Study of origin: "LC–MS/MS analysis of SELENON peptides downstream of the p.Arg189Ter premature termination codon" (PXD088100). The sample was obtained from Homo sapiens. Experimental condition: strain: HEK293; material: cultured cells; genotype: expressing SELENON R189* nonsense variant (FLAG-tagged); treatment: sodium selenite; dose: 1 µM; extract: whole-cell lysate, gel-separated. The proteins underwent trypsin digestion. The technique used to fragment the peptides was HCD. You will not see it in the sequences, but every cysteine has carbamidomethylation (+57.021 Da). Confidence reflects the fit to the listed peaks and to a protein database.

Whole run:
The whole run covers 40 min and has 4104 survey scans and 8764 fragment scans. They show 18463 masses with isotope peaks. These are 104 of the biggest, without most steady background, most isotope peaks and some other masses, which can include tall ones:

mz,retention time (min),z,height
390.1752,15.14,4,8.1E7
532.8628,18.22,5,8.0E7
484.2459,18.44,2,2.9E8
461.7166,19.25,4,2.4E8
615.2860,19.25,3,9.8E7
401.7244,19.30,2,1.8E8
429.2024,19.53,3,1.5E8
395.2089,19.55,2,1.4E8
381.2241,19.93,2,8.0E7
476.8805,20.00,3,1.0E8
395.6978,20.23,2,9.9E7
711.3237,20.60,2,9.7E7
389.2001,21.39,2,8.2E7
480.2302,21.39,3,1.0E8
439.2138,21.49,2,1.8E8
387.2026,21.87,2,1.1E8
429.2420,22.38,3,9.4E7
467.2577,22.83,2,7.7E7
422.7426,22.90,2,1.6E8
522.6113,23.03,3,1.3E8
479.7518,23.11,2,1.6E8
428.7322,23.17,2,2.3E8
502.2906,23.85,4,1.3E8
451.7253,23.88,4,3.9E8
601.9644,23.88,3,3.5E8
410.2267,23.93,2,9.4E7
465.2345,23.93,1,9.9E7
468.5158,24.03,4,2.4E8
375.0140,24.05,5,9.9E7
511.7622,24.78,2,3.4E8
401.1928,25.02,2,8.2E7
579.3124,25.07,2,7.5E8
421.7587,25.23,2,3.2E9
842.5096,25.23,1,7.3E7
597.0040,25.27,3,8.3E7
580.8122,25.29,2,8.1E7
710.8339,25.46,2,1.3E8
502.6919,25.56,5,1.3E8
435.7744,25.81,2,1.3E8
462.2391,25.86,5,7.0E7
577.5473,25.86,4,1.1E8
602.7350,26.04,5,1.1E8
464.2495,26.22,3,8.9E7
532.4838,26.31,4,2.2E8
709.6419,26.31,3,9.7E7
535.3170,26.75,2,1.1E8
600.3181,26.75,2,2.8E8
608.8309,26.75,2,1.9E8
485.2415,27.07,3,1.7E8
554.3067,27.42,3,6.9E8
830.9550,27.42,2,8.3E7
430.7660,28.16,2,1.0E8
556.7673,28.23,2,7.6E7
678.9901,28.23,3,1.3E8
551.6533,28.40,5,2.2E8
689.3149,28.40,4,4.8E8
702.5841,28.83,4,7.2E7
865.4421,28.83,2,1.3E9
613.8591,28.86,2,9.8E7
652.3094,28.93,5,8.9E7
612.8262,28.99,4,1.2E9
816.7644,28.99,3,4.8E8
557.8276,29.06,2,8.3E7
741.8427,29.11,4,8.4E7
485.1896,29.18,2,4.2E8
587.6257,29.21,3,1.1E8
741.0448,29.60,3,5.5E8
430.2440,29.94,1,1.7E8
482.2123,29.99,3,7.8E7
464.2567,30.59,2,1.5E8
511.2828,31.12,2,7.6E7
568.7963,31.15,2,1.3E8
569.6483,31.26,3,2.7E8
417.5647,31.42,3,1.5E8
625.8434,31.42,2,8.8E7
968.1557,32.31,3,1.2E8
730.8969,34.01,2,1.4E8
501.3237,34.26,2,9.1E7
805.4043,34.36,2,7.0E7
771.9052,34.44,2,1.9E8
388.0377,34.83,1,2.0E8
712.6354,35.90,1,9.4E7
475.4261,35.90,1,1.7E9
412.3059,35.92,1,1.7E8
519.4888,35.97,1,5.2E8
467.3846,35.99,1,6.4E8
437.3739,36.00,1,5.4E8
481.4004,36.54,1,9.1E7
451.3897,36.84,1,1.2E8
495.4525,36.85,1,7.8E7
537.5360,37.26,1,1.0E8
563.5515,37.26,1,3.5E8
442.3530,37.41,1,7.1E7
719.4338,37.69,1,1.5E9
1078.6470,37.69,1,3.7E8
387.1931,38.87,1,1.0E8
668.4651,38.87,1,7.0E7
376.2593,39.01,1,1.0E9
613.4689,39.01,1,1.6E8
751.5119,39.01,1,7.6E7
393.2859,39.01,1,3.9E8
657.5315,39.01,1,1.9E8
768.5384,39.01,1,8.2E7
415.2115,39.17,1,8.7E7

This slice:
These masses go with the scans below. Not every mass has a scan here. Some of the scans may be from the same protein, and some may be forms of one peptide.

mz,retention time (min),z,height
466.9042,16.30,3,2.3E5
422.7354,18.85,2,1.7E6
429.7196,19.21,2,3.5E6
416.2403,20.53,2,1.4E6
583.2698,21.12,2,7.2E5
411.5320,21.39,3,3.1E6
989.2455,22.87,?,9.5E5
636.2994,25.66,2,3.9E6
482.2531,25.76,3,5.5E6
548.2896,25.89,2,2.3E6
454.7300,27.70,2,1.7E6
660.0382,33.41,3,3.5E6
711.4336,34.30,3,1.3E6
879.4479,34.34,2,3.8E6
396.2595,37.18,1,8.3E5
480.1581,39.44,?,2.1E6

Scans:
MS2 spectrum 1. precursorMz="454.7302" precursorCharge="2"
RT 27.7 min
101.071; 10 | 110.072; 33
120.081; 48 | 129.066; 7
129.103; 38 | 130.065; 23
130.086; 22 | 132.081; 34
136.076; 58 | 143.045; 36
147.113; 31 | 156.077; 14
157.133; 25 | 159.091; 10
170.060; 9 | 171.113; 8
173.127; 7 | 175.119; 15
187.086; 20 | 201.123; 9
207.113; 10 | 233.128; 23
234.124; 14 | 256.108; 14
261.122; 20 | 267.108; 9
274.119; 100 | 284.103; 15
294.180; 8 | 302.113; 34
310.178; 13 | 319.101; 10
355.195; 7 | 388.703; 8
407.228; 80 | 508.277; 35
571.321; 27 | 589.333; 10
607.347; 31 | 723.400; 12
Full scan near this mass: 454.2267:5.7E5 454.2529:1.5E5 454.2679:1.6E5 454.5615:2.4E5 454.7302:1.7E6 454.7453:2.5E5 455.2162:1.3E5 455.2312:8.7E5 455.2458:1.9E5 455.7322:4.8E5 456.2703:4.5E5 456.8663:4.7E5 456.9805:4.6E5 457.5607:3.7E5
Peak assignments:
147.11: y1
310.18: y2
407.23: y3
508.28: y4
607.35: y5
302.11: b2
129.10: y1-H2O
130.09: y1-NH3
589.33: y5-H2O
388.70: y6-NH3++
284.10: b2-H2O
274.12: a2
173.13: internal-VT-CO
201.12: internal-VT
233.13: internal-PY-CO
261.12: internal-PY
136.08: immonium Y
159.09: immonium W
Possible peptides:
#1 DWVTPYK (firm, 99%)
Source protein: Anaphase-promoting complex subunit 5 (ANAPC5, Q9UJX4)

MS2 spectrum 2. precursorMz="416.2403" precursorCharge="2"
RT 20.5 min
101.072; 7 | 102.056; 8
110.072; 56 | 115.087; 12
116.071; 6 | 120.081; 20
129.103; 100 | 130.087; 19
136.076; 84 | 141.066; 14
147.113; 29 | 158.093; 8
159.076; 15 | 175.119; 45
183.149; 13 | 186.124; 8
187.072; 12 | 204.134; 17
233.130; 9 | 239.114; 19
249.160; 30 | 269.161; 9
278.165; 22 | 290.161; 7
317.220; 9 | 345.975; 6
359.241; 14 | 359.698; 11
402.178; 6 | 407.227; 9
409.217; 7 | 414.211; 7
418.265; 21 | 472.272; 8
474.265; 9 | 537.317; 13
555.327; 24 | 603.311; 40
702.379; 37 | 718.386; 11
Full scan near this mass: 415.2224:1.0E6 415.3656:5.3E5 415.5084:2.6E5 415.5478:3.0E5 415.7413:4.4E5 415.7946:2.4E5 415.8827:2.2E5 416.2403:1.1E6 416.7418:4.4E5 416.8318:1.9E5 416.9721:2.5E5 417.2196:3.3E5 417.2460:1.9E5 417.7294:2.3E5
Peak assignments:
147.11: y1
204.13: y2
317.22: y3
418.27: y4
555.33: y5
278.17: y5++
718.39: y6
359.70: y6++
414.21: b3
129.10: y1-H2O
130.09: y1-NH3
186.12: y2-H2O
537.32: y5-H2O
269.16: y5-H2O++
249.16: a2
407.23: precursor-H2O++
239.11: internal-HT
402.18: internal-YHT
409.22: internal-HTLG
110.07: immonium H
136.08: immonium Y
Possible peptides:
#1 LYHTLGK (firm, 99%)
Source protein: Anaphase-promoting complex subunit 5 (ANAPC5, Q9UJX4)

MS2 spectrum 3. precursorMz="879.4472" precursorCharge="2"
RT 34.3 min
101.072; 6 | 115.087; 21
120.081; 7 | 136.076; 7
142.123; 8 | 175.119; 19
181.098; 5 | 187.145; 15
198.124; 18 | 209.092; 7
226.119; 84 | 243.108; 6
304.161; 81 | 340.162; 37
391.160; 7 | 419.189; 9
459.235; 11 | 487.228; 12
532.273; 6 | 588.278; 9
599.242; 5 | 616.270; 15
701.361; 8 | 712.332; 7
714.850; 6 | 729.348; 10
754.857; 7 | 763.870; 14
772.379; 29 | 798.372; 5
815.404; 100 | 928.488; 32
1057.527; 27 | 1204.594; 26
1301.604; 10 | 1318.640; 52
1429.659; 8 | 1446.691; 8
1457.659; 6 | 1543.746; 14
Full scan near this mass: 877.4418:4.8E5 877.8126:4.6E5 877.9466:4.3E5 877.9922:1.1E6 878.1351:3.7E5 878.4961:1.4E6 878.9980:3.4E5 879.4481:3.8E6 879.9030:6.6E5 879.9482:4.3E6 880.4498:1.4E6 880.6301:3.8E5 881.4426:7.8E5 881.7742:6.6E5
Peak assignments:
175.12: y1
304.16: y2
419.19: y3
532.27: y4
815.40: y6
928.49: y7
1057.53: y8
1204.59: y9
1318.64: y10
1446.69: y11
1543.75: y12
772.38: y12++
701.36: b6
798.37: y6-NH3
1301.60: y10-NH3
714.85: y11-H2O++
763.87: y12-NH3++
187.15: a2
198.12: internal-PQ-CO
226.12: internal-PQ
243.11: internal-QN
340.16: internal-PQN
391.16: internal-NFE
487.23: internal-PQNF
616.27: internal-PQNFE
101.07: immonium Q
120.08: immonium F
Possible peptides:
#1 LTPQNFELPWLDER (firm, 99%)
Source protein: Male-specific lethal 1 homolog (MSL1, Q68DK7)

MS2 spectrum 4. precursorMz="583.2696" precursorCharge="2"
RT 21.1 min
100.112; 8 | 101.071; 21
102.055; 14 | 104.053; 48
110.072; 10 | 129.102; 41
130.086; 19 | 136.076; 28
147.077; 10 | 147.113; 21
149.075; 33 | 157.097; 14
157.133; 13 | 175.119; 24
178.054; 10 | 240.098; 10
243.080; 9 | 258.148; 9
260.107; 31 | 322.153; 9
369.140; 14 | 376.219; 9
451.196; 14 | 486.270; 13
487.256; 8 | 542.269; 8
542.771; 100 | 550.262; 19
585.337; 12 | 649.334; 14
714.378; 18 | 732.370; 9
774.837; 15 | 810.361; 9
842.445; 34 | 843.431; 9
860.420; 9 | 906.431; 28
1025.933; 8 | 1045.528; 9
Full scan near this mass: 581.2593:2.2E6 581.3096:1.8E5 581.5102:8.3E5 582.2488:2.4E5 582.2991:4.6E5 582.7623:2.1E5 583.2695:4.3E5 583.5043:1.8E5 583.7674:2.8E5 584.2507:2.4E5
Peak assignments:
175.12: y1
322.15: y2
451.20: y3
550.26: y4
649.33: y5
906.43: y7
260.11: b2
486.27: y4-CH4SO
585.34: y5-CH4SO
714.38: y6-CH4SO
243.08: b2-NH3
101.07: immonium Q
102.06: immonium E
104.05: immonium M
Possible peptides:
#1 MQQEVVEM(+15.99)R (firm, 99%)
Source protein: Targeting protein for Xklp2 (TPX2, Q9ULW0)

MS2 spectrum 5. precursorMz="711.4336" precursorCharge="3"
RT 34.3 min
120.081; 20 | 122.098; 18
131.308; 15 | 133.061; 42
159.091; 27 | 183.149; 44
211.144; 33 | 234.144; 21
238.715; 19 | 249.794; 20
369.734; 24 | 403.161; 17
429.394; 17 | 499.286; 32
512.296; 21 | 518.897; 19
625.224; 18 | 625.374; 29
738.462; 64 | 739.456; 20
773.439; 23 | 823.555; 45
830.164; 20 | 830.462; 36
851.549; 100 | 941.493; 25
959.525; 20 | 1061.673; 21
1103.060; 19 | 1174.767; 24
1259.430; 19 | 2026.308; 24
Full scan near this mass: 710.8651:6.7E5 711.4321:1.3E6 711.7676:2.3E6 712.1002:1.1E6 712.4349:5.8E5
Peak assignments:
234.14: y2
773.44: y7
830.46: y8
512.30: b4
625.37: b5
738.46: b6
369.73: b6++
851.55: b7
1061.67: b9
1174.77: b10
941.49: y9-NH3
823.56: a7
183.15: internal-LP-CO
211.14: internal-LP
Possible peptides:
#1 RLNQLLLPLLQGPDITLSK (firm, 99%)
Source protein: Anaphase-promoting complex subunit 5 (ANAPC5, Q9UJX4)

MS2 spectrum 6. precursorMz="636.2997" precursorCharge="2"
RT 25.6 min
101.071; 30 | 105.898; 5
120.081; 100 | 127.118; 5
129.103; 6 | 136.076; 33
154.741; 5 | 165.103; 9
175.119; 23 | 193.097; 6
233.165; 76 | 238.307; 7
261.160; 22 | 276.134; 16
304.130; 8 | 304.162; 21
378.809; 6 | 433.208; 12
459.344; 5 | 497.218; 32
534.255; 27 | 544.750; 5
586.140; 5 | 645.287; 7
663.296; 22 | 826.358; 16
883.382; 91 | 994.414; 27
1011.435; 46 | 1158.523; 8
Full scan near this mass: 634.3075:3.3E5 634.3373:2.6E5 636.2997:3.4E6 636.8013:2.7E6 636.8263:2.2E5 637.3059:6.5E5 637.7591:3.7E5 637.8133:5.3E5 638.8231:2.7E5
Peak assignments:
175.12: y1
304.16: y2
433.21: y3
534.26: y4
663.30: y5
826.36: y6
883.38: y7
1011.44: y8
1158.52: y9
261.16: b2
645.29: y5-H2O
994.41: y8-NH3
497.22: y8-H2O++
233.17: a2
276.13: internal-FQ
101.07: immonium Q
120.08: immonium F
136.08: immonium Y
Possible peptides:
#1 LFQGYETEER (firm, 99%)
Source protein: Male-specific lethal 1 homolog (MSL1, Q68DK7)

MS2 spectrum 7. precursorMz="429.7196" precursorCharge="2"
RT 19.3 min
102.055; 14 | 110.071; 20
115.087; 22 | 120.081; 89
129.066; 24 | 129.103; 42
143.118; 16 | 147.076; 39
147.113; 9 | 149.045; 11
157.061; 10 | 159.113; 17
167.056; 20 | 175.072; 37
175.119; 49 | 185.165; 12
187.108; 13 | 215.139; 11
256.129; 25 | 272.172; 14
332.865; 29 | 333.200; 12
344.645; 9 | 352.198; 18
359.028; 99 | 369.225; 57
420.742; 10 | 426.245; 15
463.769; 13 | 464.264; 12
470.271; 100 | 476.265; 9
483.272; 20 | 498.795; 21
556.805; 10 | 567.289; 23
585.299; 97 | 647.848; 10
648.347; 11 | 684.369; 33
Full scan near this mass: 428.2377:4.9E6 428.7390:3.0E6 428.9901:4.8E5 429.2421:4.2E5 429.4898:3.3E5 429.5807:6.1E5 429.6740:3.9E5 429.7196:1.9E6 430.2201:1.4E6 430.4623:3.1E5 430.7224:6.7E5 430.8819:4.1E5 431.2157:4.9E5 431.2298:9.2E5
Peak assignments:
175.12: y1
272.17: y2
369.23: y3
470.27: y4
585.30: y5
684.37: y6
175.07: b2
352.20: y3-NH3
567.29: y5-H2O
157.06: b2-H2O
256.13: b3-H2O
147.08: a2
159.11: internal-SV-CO
187.11: internal-SV
Possible peptides:
#1 SSVDTPPR (firm, 99%)
Source protein: Male-specific lethal 1 homolog (MSL1, Q68DK7)

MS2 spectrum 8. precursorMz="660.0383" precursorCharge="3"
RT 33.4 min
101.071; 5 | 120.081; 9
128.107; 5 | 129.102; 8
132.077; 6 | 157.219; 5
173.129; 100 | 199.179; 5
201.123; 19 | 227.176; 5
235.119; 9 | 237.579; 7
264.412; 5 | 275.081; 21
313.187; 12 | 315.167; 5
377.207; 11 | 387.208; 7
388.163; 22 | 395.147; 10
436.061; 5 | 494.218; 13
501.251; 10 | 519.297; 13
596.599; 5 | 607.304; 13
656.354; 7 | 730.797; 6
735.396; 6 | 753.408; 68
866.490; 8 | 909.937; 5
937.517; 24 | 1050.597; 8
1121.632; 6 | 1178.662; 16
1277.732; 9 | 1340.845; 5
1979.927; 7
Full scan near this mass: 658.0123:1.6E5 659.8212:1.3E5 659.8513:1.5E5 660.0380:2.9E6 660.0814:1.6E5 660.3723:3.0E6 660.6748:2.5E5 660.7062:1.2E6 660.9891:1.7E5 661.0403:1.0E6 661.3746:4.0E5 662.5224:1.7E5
Peak assignments:
519.30: y4
656.35: y5
753.41: y6
377.21: y6++
866.49: y7
937.52: y8
1050.60: y9
1121.63: y10
1178.66: y11
1277.73: y12
201.12: b2
315.17: b3
129.10: y1-H2O
173.13: a2
199.18: internal-LL-CO
227.18: internal-LL
235.12: internal-PH
275.08: internal-NC
313.19: internal-GAIA
387.21: internal-CLL
388.16: internal-NCL
395.15: internal-PHC
494.22: internal-PHCV
501.25: internal-NCLL
607.30: internal-PHCVL
Possible peptides:
#1 TVNCLLVGAIAIPHCVLK (firm, 99%)
Source protein: Polynucleotide 5'-hydroxyl-kinase NOL9 (NOL9, Q5SY16)

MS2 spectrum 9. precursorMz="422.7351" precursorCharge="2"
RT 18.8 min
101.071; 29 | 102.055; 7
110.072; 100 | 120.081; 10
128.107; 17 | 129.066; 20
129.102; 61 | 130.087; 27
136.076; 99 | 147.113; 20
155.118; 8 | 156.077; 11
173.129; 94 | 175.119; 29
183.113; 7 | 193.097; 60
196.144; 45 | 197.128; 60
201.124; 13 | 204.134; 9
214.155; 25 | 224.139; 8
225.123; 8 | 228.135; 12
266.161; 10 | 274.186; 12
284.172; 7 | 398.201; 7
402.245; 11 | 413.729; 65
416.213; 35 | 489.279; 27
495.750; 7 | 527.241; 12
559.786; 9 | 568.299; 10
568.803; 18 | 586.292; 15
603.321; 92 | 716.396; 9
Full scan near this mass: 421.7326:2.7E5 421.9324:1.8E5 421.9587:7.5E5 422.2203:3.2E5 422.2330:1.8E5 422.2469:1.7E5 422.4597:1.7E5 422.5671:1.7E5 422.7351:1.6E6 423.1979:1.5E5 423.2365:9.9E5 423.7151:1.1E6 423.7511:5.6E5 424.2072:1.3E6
Peak assignments:
175.12: y1
274.19: y2
402.25: y3
489.28: y4
603.32: y5
716.40: y6
586.29: y5-NH3
224.14: b2-H2O
225.12: b2-NH3
101.07: a1
214.16: a2
413.73: precursor-H2O++
Possible peptides:
#1 QINSQVR (firm, 99%)
Source protein: Serine protease FAM111B (FAM111B, Q6SJ93)

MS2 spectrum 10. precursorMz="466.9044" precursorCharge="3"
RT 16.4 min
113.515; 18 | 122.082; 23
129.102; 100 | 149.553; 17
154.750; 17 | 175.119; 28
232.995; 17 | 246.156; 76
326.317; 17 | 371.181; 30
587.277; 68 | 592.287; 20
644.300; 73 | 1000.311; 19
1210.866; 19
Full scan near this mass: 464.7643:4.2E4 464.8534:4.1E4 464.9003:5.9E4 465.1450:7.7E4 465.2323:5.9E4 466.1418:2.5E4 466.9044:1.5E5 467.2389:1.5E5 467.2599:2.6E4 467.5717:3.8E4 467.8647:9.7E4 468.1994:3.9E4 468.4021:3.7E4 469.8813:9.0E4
Peak assignments:
175.12: y1
246.16: y2
587.28: y5
644.30: y6
371.18: y7++
592.29: y11++
Possible peptides:
#1 SKKQEGPGPEDAR (firm, 98%)
Source protein: Zinc finger protein 512B (ZNF512B, Q96KM6)

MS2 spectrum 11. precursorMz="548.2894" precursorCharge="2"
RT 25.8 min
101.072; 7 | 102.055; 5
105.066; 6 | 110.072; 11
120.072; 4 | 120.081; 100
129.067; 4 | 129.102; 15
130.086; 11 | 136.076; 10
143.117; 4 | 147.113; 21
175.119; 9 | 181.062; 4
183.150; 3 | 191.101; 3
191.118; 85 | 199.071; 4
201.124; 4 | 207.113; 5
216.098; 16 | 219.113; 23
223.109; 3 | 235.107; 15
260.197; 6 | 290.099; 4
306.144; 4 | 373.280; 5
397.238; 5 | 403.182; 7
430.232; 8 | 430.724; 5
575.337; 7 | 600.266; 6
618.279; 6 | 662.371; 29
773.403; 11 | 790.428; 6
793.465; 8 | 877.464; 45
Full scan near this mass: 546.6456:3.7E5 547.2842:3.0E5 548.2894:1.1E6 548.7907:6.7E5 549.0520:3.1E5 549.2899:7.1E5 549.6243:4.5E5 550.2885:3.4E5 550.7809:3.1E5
Peak assignments:
147.11: y1
260.20: y2
373.28: y3
575.34: y5
662.37: y6
790.43: y7
877.46: y8
219.11: b2
306.14: b3
129.10: y1-H2O
130.09: y1-NH3
773.40: y7-NH3
430.23: y8-H2O++
430.72: y8-NH3++
191.12: a2
207.11: internal-FS-CO
216.10: internal-SQ
235.11: internal-FS
290.10: internal-SSD
403.18: internal-SSDL
101.07: immonium Q
120.08: immonium F
Possible peptides:
#1 AFSQSSDLIK (firm, 99%)
Source protein: Zinc finger protein 768 (ZNF768, Q9H5H4)

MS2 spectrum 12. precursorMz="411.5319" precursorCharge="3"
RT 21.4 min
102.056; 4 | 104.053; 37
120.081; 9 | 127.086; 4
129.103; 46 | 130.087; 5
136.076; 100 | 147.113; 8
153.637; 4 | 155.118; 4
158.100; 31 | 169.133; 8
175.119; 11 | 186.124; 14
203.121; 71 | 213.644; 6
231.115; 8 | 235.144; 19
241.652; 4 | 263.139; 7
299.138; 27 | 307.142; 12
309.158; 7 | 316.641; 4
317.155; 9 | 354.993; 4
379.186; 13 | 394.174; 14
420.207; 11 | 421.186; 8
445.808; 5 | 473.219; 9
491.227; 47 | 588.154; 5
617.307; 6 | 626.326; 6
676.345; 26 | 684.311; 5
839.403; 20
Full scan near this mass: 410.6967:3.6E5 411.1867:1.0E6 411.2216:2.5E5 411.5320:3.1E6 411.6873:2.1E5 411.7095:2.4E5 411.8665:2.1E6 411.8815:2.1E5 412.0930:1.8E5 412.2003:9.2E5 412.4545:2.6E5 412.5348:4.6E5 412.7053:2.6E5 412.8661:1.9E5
Peak assignments:
147.11: y1
307.14: y2
491.23: y4
676.35: y6
231.12: b2
394.17: b3
839.40: b7
420.21: b7++
129.10: y1-H2O
130.09: y1-NH3
473.22: y4-H2O
203.12: a2
186.12: internal-GK
235.14: internal-VY-CO
263.14: internal-VY
104.05: immonium M
136.08: immonium Y
Possible peptides:
#1 MVYYGKPSCK (firm, 99%)
Source protein: Polynucleotide 5'-hydroxyl-kinase NOL9 (NOL9, Q5SY16)

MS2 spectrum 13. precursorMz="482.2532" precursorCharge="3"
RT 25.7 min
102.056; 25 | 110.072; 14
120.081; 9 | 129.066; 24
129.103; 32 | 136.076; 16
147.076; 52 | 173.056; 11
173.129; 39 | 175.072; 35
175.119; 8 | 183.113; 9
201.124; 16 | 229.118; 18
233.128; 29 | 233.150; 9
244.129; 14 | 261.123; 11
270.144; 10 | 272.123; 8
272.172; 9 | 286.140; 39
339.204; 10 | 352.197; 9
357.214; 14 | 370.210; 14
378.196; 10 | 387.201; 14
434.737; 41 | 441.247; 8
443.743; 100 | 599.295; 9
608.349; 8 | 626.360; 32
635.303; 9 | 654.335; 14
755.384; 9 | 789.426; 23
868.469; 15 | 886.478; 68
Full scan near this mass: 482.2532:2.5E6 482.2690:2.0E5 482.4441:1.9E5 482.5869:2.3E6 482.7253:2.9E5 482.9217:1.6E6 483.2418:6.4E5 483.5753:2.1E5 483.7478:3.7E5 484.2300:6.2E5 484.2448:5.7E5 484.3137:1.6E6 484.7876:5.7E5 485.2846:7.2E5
Peak assignments:
175.12: y1
272.17: y2
387.20: y3
886.48: y8
443.74: y8++
868.47: y8-H2O
434.74: y8-H2O++
272.12: internal-GVD
Possible peptides:
#1 TITDQVLMGVDPR (speculative, 35%)
#2 KDLWAPEGIGSGSK (speculative, 10%)
#3 none of these (tentative, 55%)
Different peptides fit this precursor.
Source protein: Apoptosis facilitator Bcl-2-like protein 14 (BCL2L14, Q9BZR8), if the peptide is right

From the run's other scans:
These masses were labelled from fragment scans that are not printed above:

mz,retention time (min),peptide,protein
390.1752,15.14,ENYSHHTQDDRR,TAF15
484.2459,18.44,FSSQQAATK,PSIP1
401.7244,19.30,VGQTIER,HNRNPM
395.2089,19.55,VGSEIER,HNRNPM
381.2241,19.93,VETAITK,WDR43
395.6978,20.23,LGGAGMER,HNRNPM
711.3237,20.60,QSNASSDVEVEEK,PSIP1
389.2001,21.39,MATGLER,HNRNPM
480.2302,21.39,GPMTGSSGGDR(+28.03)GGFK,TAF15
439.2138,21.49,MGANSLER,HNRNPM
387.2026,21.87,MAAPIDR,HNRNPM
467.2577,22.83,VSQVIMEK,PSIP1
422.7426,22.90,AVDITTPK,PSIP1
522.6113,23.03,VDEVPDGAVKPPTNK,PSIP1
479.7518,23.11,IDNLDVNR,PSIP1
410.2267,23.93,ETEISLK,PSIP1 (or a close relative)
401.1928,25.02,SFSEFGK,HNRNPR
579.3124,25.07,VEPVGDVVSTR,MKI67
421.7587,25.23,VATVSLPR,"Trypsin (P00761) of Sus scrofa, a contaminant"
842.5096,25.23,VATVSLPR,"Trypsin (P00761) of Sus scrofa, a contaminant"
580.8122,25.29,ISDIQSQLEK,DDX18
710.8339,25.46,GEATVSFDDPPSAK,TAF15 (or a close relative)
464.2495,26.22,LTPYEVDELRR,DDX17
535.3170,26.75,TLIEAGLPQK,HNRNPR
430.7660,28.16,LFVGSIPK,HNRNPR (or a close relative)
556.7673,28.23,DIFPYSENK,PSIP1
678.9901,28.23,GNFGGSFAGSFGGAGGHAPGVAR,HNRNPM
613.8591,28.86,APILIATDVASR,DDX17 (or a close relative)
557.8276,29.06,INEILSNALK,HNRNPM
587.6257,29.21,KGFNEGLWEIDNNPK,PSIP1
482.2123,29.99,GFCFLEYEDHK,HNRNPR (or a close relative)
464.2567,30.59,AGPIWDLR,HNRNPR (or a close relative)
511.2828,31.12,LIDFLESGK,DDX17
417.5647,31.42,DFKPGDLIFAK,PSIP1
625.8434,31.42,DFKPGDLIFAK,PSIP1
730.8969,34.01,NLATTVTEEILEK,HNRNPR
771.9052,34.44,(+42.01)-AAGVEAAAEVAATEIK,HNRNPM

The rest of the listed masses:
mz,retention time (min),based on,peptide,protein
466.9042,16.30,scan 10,SKKQEGPGPEDAR,ZNF512B
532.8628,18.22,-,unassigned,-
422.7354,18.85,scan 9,QINSQVR,FAM111B
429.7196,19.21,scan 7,SSVDTPPR,MSL1
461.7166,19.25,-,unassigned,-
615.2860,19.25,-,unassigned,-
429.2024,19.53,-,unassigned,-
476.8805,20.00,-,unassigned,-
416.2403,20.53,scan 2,LYHTLGK,ANAPC5
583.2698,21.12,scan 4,MQQEVVEM(+15.99)R,TPX2
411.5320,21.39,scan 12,MVYYGKPSCK,NOL9
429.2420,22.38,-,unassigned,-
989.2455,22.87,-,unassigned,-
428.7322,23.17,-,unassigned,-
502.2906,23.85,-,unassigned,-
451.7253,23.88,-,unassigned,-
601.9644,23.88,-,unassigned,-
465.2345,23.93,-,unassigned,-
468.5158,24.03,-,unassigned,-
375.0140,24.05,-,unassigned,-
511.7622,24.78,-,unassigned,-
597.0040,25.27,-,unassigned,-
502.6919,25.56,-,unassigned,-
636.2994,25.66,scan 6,LFQGYETEER,MSL1
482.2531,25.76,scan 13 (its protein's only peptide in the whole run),TITDQVLMGVDPR (only a guess),"BCL2L14, if the peptide is right (rests on one peptide)"
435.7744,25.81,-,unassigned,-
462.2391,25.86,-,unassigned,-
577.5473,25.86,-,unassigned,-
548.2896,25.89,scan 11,AFSQSSDLIK,ZNF768
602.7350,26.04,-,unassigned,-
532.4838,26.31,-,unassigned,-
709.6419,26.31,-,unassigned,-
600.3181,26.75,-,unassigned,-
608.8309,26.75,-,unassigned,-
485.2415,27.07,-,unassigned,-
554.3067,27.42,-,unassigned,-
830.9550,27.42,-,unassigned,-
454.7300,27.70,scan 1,DWVTPYK,ANAPC5
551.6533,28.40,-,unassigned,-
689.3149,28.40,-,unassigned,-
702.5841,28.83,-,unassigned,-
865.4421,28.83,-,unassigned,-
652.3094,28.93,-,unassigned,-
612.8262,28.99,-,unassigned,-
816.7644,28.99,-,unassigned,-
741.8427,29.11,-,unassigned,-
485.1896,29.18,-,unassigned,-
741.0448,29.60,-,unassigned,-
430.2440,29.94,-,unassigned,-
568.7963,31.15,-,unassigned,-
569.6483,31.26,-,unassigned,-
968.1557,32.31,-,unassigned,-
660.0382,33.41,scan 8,TVNCLLVGAIAIPHCVLK,NOL9
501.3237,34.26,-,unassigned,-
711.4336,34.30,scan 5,RLNQLLLPLLQGPDITLSK,ANAPC5
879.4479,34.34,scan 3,LTPQNFELPWLDER,MSL1
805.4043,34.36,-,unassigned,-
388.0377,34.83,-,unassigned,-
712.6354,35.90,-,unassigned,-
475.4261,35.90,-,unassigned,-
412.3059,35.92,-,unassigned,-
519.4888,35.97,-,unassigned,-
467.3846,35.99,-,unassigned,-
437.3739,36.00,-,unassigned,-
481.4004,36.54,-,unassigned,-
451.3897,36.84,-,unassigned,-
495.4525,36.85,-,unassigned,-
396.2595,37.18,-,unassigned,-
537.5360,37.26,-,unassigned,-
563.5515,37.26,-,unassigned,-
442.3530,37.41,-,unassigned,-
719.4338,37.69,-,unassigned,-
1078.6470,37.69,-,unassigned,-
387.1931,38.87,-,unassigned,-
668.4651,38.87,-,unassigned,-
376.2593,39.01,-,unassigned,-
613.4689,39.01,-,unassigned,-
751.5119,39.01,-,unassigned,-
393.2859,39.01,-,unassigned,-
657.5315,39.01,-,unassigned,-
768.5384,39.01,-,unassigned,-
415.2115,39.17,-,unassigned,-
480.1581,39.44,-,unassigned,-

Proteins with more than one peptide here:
- Scans 1, 2 and 5: 3 peptides of Anaphase-promoting complex subunit 5 (ANAPC5, Q9UJX4). These scans cover residues 28-34, 59-77 and 720-726 of its 755 residues.
- Scans 3, 6 and 7: 3 peptides of Male-specific lethal 1 homolog (MSL1, Q68DK7). These scans cover residues 282-291, 392-399 and 582-595 of its 614 residues.
- Scans 8 and 12: 2 peptides of Polynucleotide 5'-hydroxyl-kinase NOL9 (NOL9, Q5SY16). These scans cover residues 371-380 and 634-651 of its 702 residues.